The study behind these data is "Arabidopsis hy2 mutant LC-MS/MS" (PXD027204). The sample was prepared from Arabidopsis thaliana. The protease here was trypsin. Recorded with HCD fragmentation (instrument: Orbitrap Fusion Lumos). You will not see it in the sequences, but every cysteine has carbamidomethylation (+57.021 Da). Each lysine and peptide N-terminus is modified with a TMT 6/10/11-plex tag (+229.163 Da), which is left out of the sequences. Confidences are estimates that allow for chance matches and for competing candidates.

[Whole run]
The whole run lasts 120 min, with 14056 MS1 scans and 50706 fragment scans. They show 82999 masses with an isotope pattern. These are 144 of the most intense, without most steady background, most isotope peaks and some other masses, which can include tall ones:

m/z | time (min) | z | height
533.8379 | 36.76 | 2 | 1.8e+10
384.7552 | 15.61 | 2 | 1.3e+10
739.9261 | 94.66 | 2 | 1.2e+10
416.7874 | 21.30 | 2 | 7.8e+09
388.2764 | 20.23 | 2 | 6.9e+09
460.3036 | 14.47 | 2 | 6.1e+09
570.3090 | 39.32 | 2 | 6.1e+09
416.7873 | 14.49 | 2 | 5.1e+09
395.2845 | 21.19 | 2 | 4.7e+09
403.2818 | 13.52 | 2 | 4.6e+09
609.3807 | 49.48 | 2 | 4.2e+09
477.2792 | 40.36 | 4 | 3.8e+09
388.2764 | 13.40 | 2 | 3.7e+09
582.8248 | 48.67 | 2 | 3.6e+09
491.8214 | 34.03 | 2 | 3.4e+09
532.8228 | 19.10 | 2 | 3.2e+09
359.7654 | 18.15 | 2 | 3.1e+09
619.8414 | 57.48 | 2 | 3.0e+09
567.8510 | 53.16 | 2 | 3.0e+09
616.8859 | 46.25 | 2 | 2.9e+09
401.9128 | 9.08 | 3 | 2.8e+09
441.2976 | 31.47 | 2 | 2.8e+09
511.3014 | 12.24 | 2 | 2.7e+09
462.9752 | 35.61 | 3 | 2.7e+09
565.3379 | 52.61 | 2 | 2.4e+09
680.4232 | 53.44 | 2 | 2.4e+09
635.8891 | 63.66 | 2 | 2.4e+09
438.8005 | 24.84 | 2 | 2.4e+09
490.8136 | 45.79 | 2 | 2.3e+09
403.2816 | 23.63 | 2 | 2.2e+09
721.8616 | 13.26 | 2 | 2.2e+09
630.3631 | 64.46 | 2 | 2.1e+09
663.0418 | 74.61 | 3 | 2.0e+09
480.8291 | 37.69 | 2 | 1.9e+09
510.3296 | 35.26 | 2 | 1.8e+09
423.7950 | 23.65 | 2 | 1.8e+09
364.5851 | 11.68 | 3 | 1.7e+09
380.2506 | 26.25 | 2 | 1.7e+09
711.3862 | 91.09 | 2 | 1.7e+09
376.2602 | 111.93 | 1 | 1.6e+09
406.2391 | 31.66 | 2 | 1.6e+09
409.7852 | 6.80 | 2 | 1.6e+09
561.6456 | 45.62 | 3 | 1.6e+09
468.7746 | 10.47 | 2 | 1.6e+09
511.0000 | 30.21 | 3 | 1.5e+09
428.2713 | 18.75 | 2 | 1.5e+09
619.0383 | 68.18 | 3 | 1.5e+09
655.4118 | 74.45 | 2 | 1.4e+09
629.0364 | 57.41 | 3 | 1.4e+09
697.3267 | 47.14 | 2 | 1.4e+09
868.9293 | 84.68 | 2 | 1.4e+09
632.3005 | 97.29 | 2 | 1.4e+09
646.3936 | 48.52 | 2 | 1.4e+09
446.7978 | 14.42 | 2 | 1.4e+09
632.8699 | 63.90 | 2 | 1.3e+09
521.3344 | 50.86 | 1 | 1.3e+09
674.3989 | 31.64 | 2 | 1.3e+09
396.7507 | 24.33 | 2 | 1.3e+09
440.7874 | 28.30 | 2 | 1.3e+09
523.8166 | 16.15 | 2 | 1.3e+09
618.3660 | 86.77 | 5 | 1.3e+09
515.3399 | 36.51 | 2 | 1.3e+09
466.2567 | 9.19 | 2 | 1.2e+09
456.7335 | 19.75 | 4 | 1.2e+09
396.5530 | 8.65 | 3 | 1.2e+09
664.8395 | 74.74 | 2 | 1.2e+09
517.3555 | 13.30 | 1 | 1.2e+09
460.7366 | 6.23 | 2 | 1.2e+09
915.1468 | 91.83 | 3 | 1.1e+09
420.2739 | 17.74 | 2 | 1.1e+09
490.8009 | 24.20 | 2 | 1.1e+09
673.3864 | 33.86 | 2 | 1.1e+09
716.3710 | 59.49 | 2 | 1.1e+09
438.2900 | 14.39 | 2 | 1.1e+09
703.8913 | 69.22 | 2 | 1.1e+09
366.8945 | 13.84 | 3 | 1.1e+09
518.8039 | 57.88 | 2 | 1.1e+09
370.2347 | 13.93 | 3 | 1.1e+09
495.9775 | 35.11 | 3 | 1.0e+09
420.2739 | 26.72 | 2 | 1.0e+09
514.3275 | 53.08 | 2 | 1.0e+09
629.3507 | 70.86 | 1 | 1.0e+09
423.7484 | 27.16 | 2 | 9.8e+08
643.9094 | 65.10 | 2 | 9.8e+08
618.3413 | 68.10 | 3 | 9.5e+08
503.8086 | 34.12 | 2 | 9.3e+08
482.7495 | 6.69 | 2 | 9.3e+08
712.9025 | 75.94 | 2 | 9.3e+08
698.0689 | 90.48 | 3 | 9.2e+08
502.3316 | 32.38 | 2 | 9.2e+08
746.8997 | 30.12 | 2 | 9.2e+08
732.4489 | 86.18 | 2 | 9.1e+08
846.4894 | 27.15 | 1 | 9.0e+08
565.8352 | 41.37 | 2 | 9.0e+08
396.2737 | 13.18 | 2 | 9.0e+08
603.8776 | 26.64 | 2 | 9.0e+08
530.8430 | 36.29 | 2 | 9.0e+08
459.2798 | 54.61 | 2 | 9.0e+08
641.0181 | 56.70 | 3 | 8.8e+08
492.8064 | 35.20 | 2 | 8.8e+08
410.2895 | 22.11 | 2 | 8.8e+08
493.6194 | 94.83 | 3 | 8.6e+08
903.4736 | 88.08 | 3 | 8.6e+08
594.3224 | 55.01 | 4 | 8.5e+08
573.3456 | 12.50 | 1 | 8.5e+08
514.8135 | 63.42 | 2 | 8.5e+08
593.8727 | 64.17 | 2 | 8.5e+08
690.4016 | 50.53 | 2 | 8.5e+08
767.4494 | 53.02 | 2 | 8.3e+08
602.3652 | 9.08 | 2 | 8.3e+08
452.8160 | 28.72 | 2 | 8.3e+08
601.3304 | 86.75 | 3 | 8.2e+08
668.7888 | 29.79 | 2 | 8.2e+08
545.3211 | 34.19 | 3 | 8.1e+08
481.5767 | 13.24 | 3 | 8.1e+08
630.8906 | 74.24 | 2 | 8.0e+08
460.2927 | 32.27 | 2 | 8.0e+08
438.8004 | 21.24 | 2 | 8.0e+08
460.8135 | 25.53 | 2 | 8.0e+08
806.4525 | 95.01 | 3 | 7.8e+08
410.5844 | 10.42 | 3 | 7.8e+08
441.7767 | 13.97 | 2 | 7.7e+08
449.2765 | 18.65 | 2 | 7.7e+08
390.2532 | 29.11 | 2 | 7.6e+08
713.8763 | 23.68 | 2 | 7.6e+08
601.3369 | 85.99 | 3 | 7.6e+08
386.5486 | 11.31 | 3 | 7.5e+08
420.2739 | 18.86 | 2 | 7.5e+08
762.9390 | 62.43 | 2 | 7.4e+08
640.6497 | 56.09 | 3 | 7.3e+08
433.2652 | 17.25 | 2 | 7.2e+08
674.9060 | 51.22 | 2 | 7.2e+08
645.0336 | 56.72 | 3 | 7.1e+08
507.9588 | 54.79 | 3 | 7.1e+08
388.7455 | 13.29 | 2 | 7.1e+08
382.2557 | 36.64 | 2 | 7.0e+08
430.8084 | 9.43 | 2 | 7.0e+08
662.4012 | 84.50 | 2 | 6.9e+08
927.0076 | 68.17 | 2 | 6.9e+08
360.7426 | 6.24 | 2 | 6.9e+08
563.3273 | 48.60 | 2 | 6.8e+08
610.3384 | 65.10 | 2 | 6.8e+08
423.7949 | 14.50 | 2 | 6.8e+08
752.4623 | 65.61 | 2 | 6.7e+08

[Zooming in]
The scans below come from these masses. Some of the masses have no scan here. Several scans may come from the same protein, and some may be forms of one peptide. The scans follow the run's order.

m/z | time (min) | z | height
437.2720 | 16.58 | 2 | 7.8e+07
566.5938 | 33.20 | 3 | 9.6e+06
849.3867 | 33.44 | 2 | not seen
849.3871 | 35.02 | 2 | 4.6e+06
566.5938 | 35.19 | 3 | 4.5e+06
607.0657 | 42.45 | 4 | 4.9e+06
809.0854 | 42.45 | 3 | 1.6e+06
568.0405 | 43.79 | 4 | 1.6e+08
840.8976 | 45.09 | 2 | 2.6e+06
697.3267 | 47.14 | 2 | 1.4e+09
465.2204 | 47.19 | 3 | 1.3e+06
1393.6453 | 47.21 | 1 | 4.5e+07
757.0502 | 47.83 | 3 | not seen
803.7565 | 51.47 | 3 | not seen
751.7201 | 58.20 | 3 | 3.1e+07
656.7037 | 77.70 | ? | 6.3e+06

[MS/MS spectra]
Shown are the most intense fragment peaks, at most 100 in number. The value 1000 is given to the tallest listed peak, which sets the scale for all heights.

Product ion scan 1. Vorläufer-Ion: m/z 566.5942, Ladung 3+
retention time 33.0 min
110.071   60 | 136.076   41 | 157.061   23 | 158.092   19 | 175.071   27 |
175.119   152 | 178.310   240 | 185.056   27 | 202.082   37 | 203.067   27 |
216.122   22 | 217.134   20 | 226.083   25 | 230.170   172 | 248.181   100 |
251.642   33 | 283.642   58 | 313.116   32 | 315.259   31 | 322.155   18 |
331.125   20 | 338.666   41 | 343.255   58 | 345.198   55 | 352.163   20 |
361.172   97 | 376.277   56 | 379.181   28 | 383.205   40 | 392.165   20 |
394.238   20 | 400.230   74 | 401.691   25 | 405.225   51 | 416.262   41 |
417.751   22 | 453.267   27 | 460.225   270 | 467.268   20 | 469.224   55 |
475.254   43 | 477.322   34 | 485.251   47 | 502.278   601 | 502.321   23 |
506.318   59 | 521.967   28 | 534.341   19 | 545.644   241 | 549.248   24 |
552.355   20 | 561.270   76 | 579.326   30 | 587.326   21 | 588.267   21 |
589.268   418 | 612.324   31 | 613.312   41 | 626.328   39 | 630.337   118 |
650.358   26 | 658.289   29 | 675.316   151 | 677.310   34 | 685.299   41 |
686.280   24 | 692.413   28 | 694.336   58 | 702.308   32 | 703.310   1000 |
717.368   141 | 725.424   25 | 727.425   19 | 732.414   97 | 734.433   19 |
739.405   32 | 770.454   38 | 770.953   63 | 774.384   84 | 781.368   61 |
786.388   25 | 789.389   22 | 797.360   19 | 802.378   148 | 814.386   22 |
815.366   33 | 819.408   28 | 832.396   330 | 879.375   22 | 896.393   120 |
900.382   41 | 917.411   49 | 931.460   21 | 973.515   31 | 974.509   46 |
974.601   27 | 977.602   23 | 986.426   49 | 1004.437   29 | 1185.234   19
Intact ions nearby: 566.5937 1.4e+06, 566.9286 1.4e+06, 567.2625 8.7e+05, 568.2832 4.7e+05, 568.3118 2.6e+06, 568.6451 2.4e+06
Leading candidate: DDENVN[+0.9840]SQPFM[+15.9949]R (99%)
Protein: Ribulose bisphosphate carboxylase large chain (rbcL, O03042) (or a close relative)
Labelled peaks:
703.310 → b4
502.278 → y4-64
589.268 → b3
832.396 → y7-64
460.225 → b2
230.170 → tag ion
175.119 → y1
675.316 → a4
802.378 → b5
717.368 → y6-64
896.393 → y7
630.337 → y5-64
774.384 → a5
561.270 → a3
781.368 → y6
283.642 → y4(2+)
694.336 → y5
345.198 → b1
469.224 → y3
405.225 → y3-64
917.411 → b6
986.426 → b7-18
900.382 → b6-17
685.299 → b4-18
677.310 → y5-17
251.642 → y4-64(2+)
313.116 → internal N[+0.9840]SQ-18
1004.437 → b7
549.248 → y4-17
686.280 → b4-17
879.375 → y7-17
931.460 → y8-64
331.125 → internal N[+0.9840]SQ
392.165 → internal PFM[+15.9949]
158.092 → y1-17
322.155 → y2

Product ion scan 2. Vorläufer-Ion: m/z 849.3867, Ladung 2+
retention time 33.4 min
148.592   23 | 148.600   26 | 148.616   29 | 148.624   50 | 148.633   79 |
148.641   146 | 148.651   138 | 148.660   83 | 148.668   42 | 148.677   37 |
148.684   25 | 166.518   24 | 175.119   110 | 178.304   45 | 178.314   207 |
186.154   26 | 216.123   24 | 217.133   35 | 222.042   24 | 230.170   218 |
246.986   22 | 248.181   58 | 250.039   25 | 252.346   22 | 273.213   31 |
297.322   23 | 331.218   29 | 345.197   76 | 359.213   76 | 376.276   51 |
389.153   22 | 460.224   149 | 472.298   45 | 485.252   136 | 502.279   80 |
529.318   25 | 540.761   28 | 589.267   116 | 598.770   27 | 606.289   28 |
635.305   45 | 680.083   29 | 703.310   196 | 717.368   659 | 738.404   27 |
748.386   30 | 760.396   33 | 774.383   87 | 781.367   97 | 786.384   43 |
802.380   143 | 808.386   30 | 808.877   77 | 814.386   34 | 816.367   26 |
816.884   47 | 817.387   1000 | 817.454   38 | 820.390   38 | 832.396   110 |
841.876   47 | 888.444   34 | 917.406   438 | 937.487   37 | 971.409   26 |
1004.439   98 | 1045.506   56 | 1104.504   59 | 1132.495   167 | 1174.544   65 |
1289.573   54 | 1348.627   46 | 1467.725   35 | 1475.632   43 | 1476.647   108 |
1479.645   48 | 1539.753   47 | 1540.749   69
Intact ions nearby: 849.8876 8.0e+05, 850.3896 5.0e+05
The same neutral mass as scan 1, at another charge and at about the same time. Recurring here: that scan's b2, b3, b4, b5, b6, b7, y1 and y6.
Leading candidate: DDENVN[+0.9840]SQPFM[+15.9949]R (98%)
Protein: Ribulose bisphosphate carboxylase large chain (rbcL, O03042) (or a close relative)
Labelled peaks:
817.387 → p-64(2+)
717.368 → y6-64
917.406 → b6
230.170 → tag ion
703.310 → b4
1132.495 → b8
460.224 → b2
802.380 → b5
589.267 → b3
832.396 → y7-64
175.119 → y1
1004.439 → b7
781.367 → y6
774.383 → a5
502.279 → y4-64
345.197 → b1
1174.544 → y10-64
1104.504 → a8
1045.506 → y9-64
1289.573 → y11-64

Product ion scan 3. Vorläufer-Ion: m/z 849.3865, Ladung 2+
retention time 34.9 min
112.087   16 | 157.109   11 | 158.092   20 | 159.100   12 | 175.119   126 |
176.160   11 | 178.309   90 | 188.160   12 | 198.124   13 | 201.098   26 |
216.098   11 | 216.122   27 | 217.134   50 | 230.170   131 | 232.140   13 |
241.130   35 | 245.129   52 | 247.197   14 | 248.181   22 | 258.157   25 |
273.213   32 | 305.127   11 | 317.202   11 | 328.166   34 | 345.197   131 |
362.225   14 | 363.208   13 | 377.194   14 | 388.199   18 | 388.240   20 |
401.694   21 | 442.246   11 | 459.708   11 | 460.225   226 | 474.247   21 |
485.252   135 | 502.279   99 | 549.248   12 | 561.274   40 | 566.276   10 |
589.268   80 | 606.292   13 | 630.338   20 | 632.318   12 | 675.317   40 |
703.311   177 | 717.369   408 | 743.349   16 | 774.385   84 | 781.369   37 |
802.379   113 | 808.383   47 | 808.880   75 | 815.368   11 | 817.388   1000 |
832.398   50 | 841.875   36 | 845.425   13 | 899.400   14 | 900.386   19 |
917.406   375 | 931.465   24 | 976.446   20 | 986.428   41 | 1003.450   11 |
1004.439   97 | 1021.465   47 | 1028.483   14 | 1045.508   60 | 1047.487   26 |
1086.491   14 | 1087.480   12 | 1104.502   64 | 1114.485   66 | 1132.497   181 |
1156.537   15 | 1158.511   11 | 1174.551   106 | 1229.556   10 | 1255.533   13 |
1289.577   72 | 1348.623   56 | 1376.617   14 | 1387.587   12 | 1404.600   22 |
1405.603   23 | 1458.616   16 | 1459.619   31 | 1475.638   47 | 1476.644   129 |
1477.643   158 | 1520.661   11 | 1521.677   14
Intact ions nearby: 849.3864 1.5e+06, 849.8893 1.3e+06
The same precursor as scan 2. The peaks in common include that scan's b3, b4, b5, b6, b7, b8, y1 and y6.
Leading candidate: DDENVN[+0.9840]SQPFM[+15.9949]R (99%)
Protein: Ribulose bisphosphate carboxylase large chain (rbcL, O03042) (or a close relative)
Labelled peaks:
817.388 → p-64(2+)
717.369 → y6-64
917.406 → b6
460.225 → b2
1132.497 → b8
703.311 → b4
345.197 → b1
230.170 → tag ion
175.119 → y1
802.379 → b5
1174.551 → y10-64
502.279 → y4-64
1004.439 → b7
774.385 → a5
589.268 → b3
1289.577 → y11-64
1114.485 → b8-18
1104.502 → a8
1045.508 → y9-64
1348.623 → a10
832.398 → y7-64
986.428 → b7-18
675.317 → a4
561.274 → a3
781.369 → y6
258.157 → y2-64
931.465 → y8-64
158.092 → y1-17
976.446 → a7
630.338 → y5-64
900.386 → b6-17
112.087 → imm R-17
899.400 → b6-18
1376.617 → b10
549.248 → y4-17
157.109 → y1-18
305.127 → y2-17
317.202 → a1
1229.556 → b9
566.276 → y4

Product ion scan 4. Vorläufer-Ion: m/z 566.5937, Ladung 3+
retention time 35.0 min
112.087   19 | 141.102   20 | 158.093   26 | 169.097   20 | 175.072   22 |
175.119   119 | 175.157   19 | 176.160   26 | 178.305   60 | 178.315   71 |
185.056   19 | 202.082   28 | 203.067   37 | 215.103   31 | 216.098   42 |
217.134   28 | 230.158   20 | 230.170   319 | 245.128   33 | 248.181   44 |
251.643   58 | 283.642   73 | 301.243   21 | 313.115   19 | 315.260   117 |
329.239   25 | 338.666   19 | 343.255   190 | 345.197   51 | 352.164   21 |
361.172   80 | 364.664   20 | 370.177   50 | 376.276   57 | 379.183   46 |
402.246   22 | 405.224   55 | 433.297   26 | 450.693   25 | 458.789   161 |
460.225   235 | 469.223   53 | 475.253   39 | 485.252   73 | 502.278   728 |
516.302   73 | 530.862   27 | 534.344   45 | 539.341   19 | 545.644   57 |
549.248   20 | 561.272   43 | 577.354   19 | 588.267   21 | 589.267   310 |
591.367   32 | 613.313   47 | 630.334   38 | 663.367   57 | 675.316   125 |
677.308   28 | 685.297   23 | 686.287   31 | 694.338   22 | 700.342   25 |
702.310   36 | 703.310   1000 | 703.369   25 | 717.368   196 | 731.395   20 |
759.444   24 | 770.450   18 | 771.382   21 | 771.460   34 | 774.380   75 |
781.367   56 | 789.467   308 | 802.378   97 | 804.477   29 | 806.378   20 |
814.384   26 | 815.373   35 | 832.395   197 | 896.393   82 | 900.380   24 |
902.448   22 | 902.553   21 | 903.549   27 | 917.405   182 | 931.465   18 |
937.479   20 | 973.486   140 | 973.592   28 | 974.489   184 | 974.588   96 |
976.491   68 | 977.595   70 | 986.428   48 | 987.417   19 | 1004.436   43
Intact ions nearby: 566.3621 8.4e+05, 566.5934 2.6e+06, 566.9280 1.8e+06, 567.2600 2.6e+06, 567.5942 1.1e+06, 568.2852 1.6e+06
The same neutral mass as scan 2, in a different charge state, but 2 min later. Shared peaks include that scan's b2, b3, b4, b5, b6, b7, y1 and y6.
Leading candidate: DDENVN[+0.9840]SQPFM[+15.9949]R (99%)
Protein: Ribulose bisphosphate carboxylase large chain (rbcL, O03042) (or a close relative)
Labelled peaks:
703.310 → b4
502.278 → y4-64
230.170 → tag ion
589.267 → b3
460.225 → b2
832.395 → y7-64
717.368 → y6-64
917.405 → b6
675.316 → a4
175.119 → y1
802.378 → b5
896.393 → y7
774.380 → a5
283.642 → y4(2+)
251.643 → y4-64(2+)
781.367 → y6
405.224 → y3-64
469.223 → y3
345.197 → b1
986.428 → b7-18
1004.436 → b7
561.272 → a3
630.334 → y5-64
686.287 → b4-17
677.308 → y5-17
158.093 → y1-17
900.380 → b6-17
685.297 → b4-18
694.338 → y5
549.248 → y4-17
987.417 → b7-17
112.087 → imm R-17
931.465 → y8-64

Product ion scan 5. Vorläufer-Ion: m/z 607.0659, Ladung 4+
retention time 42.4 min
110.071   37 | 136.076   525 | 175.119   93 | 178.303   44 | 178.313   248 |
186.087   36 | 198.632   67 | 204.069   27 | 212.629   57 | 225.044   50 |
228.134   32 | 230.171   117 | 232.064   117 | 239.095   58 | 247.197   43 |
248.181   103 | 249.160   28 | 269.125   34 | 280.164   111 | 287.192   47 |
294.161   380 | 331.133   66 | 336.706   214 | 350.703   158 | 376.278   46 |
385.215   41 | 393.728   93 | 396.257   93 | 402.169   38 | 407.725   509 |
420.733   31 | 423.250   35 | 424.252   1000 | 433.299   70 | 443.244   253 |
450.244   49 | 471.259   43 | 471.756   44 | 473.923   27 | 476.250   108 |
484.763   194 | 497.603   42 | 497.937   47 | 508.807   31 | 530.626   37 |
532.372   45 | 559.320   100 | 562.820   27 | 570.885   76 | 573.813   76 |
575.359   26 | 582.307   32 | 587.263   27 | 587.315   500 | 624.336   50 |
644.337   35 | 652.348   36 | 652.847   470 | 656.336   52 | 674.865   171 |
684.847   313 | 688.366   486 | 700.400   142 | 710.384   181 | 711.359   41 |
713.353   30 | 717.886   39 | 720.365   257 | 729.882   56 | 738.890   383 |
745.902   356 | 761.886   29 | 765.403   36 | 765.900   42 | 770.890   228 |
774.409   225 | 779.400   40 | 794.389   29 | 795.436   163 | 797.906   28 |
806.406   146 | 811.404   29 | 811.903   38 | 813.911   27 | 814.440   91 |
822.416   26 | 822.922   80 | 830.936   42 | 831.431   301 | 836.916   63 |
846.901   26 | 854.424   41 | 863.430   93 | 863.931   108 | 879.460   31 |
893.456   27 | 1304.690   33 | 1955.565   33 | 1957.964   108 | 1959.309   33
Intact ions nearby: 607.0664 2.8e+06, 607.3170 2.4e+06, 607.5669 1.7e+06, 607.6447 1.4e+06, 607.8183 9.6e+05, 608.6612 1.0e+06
Leading candidate: GHYLNATAGTCEEM[+15.9949]IKR (50%); GHYLNATAGTCEEM[+15.9949]LKR (50%)
The I/L forms fit the peaks equally well.
Protein: Ribulose bisphosphate carboxylase large chain (rbcL, O03042) (or a close relative)
Labelled peaks, assuming the first:
424.252 → b2
136.076 → imm Y
407.725 → b5(2+)
587.315 → b3
688.366 → y10-64(2+)
652.847 → y9-64(2+)
738.890 → y11-64(2+)
294.161 → b3(2+)
684.847 → y9(2+)
831.431 → y13-64(2+)
720.365 → y10(2+)
443.244 → b6(2+)
770.890 → y11(2+)
774.409 → y12-64(2+)
484.763 → b7-18(2+)
350.703 → b4(2+)
806.406 → y12(2+)
700.400 → b4
230.171 → tag ion
863.931 → y13(2+) 13C
559.320 → a3
396.257 → a2
175.119 → y1
863.430 → y13(2+)
814.440 → b5
212.629 → b2(2+)
656.336 → y8(2+)
624.336 → y8-64(2+)
287.192 → b1
854.424 → y13-18(2+)
711.359 → y10-18(2+)
110.071 → imm H
186.087 → internal NA
1304.690 → y9-64
228.134 → internal LN
761.886 → y11-18(2+)

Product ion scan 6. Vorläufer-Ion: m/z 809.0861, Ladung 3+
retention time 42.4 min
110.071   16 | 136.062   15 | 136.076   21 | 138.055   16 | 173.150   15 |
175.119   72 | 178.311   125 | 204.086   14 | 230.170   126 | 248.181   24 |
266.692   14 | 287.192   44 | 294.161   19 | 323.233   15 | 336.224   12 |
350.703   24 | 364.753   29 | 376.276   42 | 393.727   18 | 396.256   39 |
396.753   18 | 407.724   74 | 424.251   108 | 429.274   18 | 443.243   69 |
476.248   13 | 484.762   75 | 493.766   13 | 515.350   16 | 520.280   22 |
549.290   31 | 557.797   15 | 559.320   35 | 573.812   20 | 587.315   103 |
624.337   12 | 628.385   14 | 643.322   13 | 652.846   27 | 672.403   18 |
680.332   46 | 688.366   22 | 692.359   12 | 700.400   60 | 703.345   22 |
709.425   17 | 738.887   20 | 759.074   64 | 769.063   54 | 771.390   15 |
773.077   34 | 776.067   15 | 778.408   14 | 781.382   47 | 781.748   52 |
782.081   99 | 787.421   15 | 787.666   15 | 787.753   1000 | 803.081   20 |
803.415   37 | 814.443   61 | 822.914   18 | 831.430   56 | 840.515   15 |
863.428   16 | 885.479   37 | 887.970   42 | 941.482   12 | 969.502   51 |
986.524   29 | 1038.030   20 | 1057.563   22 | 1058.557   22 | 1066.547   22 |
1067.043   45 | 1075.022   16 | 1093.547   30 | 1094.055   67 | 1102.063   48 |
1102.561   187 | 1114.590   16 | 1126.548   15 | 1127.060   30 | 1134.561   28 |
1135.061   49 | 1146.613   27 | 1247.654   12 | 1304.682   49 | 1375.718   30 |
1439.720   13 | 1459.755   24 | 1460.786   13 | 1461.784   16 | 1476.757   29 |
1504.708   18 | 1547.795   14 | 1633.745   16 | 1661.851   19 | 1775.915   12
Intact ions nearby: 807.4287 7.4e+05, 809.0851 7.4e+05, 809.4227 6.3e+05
Leading candidate: GHYLNATAGTCEEM[+15.9949]IKR (50%); GHYLNATAGTCEEM[+15.9949]LKR (50%)
The I/L forms fit the peaks equally well.
Protein: Ribulose bisphosphate carboxylase large chain (rbcL, O03042) (or a close relative)
Labelled peaks, assuming the first:
787.753 → p-64(3+)
230.170 → tag ion
424.251 → b2
587.315 → b3
484.762 → b7-18(2+)
407.724 → b5(2+)
175.119 → y1
443.243 → b6(2+)
814.443 → b5
700.400 → b4
831.430 → y13-64(2+)
969.502 → b7-17
1304.682 → y9-64
287.192 → b1
396.256 → a2
885.479 → b6
803.415 → p-17(3+)
559.320 → a3
1375.718 → y10-64
364.753 → y4-64(2+)
986.524 → b7
1146.613 → y7-64
350.703 → b4(2+)
1058.557 → b8 13C
520.280 → b8-18(2+)
1057.563 → b8
136.076 → imm Y
803.081 → p-18(3+)
294.161 → b3(2+)
1661.851 → y13-64
1504.708 → b12
672.403 → a4
396.753 → y4(2+)
863.428 → y13(2+)
1633.745 → b13
110.071 → imm H
1114.590 → b9
515.350 → y2-17
323.233 → y3(2+)
557.797 → b9(2+)
266.692 → y2(2+)
493.766 → b7(2+)
1439.720 → y10

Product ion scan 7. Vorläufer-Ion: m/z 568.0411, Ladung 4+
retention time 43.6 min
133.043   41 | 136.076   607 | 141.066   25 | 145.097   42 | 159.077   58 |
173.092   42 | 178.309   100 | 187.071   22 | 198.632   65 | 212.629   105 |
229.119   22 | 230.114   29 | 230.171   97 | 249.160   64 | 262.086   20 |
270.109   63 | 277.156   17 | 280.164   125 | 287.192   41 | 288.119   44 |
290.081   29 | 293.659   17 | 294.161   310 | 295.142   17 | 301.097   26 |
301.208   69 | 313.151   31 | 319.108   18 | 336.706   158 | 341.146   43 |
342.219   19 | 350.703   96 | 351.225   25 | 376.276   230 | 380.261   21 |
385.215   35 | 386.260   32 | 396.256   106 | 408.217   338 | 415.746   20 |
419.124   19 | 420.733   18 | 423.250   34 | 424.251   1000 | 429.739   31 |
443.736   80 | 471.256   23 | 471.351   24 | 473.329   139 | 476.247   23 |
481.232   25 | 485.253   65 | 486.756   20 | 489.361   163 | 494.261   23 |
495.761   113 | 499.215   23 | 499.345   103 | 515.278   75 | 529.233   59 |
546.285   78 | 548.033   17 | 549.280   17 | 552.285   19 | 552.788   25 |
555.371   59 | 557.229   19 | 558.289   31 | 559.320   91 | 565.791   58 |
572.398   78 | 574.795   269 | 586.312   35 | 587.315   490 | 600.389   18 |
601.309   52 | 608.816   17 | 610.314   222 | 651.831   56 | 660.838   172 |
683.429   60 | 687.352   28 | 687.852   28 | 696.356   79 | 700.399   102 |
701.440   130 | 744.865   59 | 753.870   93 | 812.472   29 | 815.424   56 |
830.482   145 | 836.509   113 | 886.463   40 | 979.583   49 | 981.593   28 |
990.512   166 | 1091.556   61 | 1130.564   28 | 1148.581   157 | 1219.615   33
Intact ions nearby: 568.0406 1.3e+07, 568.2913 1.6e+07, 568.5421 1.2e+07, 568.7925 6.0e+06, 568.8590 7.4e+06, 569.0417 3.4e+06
Leading candidate: GHYLNATAGTCEEM[+15.9949]IK (45%); GHYLNATAGTCEEM[+15.9949]LK (45%)
The I/L forms fit the peaks equally well.
Protein: Ribulose bisphosphate carboxylase large chain (rbcL, O03042) (or a close relative)
Labelled peaks, assuming the first:
424.251 → b2
136.076 → imm Y
587.315 → b3
294.161 → b3(2+)
376.276 → y1
990.512 → y6-64
489.361 → y2
1148.581 → y8-64
830.482 → y5-64
701.440 → y4-64
396.256 → a2
212.629 → b2(2+)
700.399 → b4
230.171 → tag ion
350.703 → b4(2+)
559.320 → a3
572.398 → y3-64
485.253 → b7-17(2+)
1091.556 → y7-64
133.043 → imm C(cam)
287.192 → b1
1219.615 → y9-64
230.114 → internal TAG
301.097 → internal GTC-18
471.351 → y2-18
419.124 → internal CEE
319.108 → internal GTC
549.280 → b9-17(2+)

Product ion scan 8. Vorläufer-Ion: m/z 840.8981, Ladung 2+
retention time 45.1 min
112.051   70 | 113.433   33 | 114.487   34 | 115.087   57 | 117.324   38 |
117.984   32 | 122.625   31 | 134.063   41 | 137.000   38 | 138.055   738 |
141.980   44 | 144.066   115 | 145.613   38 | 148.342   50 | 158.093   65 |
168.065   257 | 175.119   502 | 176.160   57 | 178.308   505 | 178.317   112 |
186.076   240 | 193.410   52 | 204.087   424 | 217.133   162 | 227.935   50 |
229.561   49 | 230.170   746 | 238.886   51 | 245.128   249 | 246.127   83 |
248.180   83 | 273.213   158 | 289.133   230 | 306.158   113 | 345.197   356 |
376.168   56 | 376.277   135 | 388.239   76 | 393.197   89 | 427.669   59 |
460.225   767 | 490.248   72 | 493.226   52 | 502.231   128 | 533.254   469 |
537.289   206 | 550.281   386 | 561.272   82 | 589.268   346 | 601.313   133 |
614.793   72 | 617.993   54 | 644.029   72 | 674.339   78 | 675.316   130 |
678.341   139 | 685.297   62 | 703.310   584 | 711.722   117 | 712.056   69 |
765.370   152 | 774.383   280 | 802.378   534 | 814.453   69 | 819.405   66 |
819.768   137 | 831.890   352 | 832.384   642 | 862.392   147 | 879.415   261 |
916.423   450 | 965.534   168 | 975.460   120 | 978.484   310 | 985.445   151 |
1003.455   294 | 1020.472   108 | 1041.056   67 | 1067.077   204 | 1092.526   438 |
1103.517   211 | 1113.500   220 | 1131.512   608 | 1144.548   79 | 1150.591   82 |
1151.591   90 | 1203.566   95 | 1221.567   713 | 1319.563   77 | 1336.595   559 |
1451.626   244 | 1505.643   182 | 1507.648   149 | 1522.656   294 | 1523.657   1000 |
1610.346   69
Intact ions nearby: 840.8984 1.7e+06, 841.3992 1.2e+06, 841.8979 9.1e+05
Against scan 3, the neutral mass is about 16.98 Da lighter. Recurring here: scan 3's b1, b2, b3, b4, b5 and y1.
Leading candidate: DDENVNSQPFMR (99%)
Protein: Ribulose bisphosphate carboxylase large chain (rbcL, O03042) (or a close relative)
Labelled peaks:
460.225 → b2
230.170 → tag ion
1221.567 → y10
832.384 → p-17(2+)
1131.512 → b8
703.310 → b4
1336.595 → y11
802.378 → b5
175.119 → y1
533.254 → y4-17
916.423 → b6
1092.526 → y9
550.281 → y4
345.197 → b1
831.890 → p-18(2+)
589.268 → b3
978.484 → y8
1003.455 → b7
774.383 → a5
879.415 → y7
245.128 → internal PF
289.133 → y2-17
1113.500 → b8-18
1103.517 → a8
217.133 → internal PF-28
765.370 → y6
985.445 → b7-18
862.392 → y7-17
678.341 → y5
675.316 → a4
975.460 → a7
306.158 → y2
1203.566 → y10-18
561.272 → a3
1319.563 → y11-17
158.093 → y1-17
685.297 → b4-18
376.168 → internal PFM

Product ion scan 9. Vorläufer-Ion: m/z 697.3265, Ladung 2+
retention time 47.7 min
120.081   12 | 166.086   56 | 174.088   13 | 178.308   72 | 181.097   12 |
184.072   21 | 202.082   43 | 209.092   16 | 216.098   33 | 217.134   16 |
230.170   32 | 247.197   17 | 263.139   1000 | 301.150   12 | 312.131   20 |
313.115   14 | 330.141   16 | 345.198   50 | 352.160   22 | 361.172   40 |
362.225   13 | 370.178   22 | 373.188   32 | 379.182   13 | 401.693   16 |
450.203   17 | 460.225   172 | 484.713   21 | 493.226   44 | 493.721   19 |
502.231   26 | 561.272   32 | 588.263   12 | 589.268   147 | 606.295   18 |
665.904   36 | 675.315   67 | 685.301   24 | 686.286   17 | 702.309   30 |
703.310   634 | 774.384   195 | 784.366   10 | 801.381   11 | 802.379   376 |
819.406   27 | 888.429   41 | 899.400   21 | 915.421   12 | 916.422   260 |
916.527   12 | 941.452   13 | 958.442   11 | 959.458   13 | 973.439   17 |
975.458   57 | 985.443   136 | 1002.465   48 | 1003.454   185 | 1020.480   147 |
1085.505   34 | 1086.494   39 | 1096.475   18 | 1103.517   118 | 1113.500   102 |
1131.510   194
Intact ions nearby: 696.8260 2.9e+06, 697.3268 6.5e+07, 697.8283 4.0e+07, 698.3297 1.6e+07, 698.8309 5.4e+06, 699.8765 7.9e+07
Relative to scan 8, this peptide measures about 287.14 Da lighter. Recurring here: that scan's b1, b2, b3, b4, b5, b6, b7 and b8. Shifted by that mass: scan 8's y4 to 263.139 (y2 here).
Leading candidate: DDENVNSQPF (99%)
Protein: Ribulose bisphosphate carboxylase large chain (rbcL, O03042) (or a close relative)
Labelled peaks:
263.139 → y2
703.310 → b4
802.379 → b5
916.422 → b6
774.384 → a5
1131.510 → b8
1003.454 → b7
460.225 → b2
589.268 → b3
985.443 → b7-18
1103.517 → a8
1113.500 → b8-18
675.315 → a4
975.458 → a7
166.086 → y1
345.198 → b1
202.082 → internal NS
888.429 → a6
216.098 → internal SQ
561.272 → a3
230.170 → tag ion
373.188 → y3-18
685.301 → b4-18
184.072 → internal NS-18
899.400 → b6-17
312.131 → internal NSQ-18
686.286 → b4-17
330.141 → internal NSQ
174.088 → internal NS-28
301.150 → internal VNS
120.081 → imm F
784.366 → b5-18

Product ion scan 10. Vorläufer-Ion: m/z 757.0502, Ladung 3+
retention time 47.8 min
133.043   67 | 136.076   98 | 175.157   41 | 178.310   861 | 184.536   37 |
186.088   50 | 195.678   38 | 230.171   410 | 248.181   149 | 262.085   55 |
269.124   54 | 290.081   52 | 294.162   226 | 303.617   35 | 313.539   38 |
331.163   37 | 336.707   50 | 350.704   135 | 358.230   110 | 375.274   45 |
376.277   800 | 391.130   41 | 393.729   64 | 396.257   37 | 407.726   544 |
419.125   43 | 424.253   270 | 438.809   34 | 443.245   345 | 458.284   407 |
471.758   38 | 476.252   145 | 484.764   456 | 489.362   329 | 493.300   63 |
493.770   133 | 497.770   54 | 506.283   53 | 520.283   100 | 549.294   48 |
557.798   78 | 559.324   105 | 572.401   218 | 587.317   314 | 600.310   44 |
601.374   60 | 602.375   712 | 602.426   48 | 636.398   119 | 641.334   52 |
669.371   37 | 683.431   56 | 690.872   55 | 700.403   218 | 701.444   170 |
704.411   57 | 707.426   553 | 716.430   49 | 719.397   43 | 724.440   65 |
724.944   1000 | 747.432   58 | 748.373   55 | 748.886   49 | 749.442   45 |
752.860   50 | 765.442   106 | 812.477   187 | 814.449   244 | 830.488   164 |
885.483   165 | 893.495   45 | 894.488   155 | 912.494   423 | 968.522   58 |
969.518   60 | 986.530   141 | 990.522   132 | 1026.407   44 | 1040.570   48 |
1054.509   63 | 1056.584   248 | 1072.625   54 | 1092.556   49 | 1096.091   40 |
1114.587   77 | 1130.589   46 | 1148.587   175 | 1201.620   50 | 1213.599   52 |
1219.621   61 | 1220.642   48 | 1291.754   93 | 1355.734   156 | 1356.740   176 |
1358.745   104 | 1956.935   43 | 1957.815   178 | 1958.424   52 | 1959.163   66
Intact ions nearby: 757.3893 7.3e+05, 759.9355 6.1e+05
Leading candidate: GHYLNATAGTCEEM[+15.9949]IK (50%); GHYLNATAGTCEEM[+15.9949]LK (50%)
The I/L forms fit the peaks equally well.
Protein: Ribulose bisphosphate carboxylase large chain (rbcL, O03042) (or a close relative)
Labelled peaks, assuming the first:
376.277 → y1
407.726 → b5(2+)
484.764 → b7-18(2+)
230.171 → tag ion
443.245 → b6(2+)
489.362 → y2
587.317 → b3
424.253 → b2
814.449 → b5
294.162 → b3(2+)
572.401 → y3-64
700.403 → b4
1148.587 → y8-64
701.444 → y4-64
885.483 → b6
830.488 → y5-64
894.488 → y5
986.530 → b7
350.704 → b4(2+)
493.770 → b7(2+)
990.522 → y6-64
636.398 → y3
765.442 → y4
559.324 → a3
520.283 → b8-18(2+)
136.076 → imm Y
557.798 → b9(2+)
1114.587 → b9
133.043 → imm C(cam)
1054.509 → y6
1219.621 → y9-64
969.518 → b7-18 13C
747.432 → y4-18
968.522 → b7-18
752.860 → b12(2+)
419.125 → internal CEE
391.130 → internal TCE
331.163 → internal TAGT
396.257 → a2

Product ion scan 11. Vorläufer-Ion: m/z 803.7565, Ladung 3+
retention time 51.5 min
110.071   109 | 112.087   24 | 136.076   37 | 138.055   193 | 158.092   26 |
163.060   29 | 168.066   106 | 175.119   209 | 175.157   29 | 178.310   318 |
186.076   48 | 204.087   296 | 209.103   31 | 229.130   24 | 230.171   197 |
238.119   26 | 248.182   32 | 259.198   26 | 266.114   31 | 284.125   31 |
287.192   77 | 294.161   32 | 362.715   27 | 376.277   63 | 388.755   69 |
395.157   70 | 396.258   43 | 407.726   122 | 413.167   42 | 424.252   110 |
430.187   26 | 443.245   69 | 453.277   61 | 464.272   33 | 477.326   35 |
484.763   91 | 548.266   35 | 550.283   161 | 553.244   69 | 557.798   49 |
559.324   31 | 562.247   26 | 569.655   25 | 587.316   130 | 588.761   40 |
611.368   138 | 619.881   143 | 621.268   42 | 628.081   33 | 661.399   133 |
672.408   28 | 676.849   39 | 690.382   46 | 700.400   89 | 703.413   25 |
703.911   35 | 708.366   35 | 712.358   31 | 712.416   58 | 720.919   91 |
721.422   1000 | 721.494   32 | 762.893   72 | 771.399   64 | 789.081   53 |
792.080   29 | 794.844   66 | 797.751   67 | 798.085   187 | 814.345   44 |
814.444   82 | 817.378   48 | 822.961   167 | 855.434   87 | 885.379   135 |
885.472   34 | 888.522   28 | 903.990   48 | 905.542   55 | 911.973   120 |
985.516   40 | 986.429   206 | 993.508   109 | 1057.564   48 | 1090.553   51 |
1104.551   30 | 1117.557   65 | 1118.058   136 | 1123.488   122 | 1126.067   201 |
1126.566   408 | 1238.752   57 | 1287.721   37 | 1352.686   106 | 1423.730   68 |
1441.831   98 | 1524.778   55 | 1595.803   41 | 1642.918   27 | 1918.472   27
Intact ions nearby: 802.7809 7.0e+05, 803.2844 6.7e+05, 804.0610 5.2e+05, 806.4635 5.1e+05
Leading candidate: GHYLNATAGTCEEMIKR (50%); GHYLNATAGTCEEMLKR (50%)
The I/L forms fit the peaks equally well.
Protein: Ribulose bisphosphate carboxylase large chain (rbcL, O03042) (or a close relative)
Labelled peaks, assuming the first:
175.119 → y1
230.171 → tag ion
798.085 → p-17(3+)
587.316 → b3
407.726 → b5(2+)
911.973 → y14(2+)
424.252 → b2
993.508 → y15(2+)
110.071 → imm H
1352.686 → y9
484.763 → b7-18(2+)
700.400 → b4
855.434 → y13(2+)
814.444 → b5
287.192 → b1
762.893 → y11(2+)
443.245 → b6(2+)
388.755 → y4(2+)
1423.730 → y10
797.751 → p-18(3+)
453.277 → y5(2+)
1524.778 → y11
905.542 → y5
557.798 → b9(2+)
817.378 → b13(2+)
1057.564 → b8
396.258 → a2
1595.803 → y12
676.849 → y9(2+)
136.076 → imm Y
885.472 → b6
294.161 → b3(2+)
559.324 → a3
888.522 → y5-17
672.408 → a4
158.092 → y1-17
259.198 → a1
112.087 → imm R-17

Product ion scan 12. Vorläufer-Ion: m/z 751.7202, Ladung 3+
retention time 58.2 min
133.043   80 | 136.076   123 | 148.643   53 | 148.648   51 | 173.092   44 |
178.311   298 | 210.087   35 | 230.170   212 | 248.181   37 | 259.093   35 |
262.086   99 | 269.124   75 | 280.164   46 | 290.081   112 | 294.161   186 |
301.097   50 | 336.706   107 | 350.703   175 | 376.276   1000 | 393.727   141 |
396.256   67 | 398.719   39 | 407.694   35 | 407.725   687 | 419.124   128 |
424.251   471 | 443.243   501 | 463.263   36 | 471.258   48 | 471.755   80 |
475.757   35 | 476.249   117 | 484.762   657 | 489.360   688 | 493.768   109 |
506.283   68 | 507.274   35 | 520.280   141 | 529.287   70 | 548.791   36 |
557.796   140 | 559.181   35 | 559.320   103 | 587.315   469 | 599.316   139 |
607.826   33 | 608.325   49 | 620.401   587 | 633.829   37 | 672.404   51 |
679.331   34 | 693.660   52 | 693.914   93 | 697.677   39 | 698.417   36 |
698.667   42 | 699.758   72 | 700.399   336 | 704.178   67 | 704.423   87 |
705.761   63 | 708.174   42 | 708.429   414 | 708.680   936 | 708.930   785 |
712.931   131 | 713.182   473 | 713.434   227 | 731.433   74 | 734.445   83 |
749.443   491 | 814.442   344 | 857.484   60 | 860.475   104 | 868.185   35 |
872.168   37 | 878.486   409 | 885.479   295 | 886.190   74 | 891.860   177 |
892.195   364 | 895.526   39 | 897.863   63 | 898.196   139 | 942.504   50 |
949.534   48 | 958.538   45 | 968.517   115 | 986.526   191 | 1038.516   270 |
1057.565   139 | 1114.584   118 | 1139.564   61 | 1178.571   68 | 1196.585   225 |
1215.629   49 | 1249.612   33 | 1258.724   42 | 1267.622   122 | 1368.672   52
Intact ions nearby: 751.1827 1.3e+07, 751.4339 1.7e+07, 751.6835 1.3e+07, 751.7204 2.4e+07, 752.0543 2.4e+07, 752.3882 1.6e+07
Leading candidate: GHYLNATAGTCEEMIK (50%); GHYLNATAGTCEEMLK (50%)
The I/L forms fit the peaks equally well.
Protein: Ribulose bisphosphate carboxylase large chain (rbcL, O03042) (or a close relative)
Labelled peaks, assuming the first:
376.276 → y1
489.360 → y2
407.725 → b5(2+)
484.762 → b7-18(2+)
620.401 → y3
443.243 → b6(2+)
749.443 → y4
424.251 → b2
587.315 → b3
878.486 → y5
814.442 → b5
700.399 → b4
885.479 → b6
1038.516 → y6
1196.585 → y8
230.170 → tag ion
986.526 → b7
294.161 → b3(2+)
350.703 → b4(2+)
520.280 → b8-18(2+)
557.796 → b9(2+)
599.316 → b10-18(2+)
1057.565 → b8
419.124 → internal CEE
136.076 → imm Y
1267.622 → y9
1114.584 → b9
968.517 → b7-18
290.081 → internal CE
493.768 → b7(2+)
860.475 → y5-18
559.320 → a3
262.086 → internal TC
133.043 → imm C(cam)
731.433 → y4-18
529.287 → b8(2+)
1178.571 → y8-18
396.256 → a2
1139.564 → y7
857.484 → a6
1368.672 → y10
672.404 → a4
1215.629 → b10
608.325 → b10(2+)
958.538 → a7
173.092 → internal AT
398.719 → b5-18(2+)
548.791 → b9-18(2+)
259.093 → internal EE
679.331 → b11-18(2+)
1249.612 → y9-18

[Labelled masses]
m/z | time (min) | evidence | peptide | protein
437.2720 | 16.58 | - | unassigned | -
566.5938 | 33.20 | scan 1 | DDENVN[+0.9840]SQPFM[+15.9949]R | rbcL (or a close relative)
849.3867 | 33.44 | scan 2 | DDENVN[+0.9840]SQPFM[+15.9949]R | rbcL (or a close relative)
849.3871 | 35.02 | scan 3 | DDENVN[+0.9840]SQPFM[+15.9949]R | rbcL (or a close relative)
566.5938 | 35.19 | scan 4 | DDENVN[+0.9840]SQPFM[+15.9949]R | rbcL (or a close relative)
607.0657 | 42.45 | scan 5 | GHYLNATAGTCEEM[+15.9949]IKR (I or L uncertain) | rbcL (or a close relative)
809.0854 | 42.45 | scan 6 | GHYLNATAGTCEEM[+15.9949]IKR (I or L uncertain) | rbcL (or a close relative)
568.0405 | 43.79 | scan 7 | GHYLNATAGTCEEM[+15.9949]IK (I or L uncertain) | rbcL (or a close relative)
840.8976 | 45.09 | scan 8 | DDENVNSQPFMR | rbcL (or a close relative)
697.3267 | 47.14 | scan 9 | DDENVNSQPF | rbcL (or a close relative)
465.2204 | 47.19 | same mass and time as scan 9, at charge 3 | DDENVNSQPF | rbcL (or a close relative)
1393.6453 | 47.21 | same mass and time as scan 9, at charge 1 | DDENVNSQPF | rbcL (or a close relative)
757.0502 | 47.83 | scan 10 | GHYLNATAGTCEEM[+15.9949]IK (I or L uncertain) | rbcL (or a close relative)
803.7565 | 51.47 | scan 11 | GHYLNATAGTCEEMIKR (I or L uncertain) | rbcL (or a close relative)
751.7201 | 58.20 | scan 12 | GHYLNATAGTCEEMIK (I or L uncertain) | rbcL (or a close relative)
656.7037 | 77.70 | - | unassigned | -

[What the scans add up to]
- Scans 1, 2, 3, 4, 5, 6, 7, 8, 9, 10, 11 and 12: 4 peptides of Ribulose bisphosphate carboxylase large chain (rbcL, O03042). These scans cover residues 202-213 and 237-253 of its 479 residues. Each could also come from a close relative.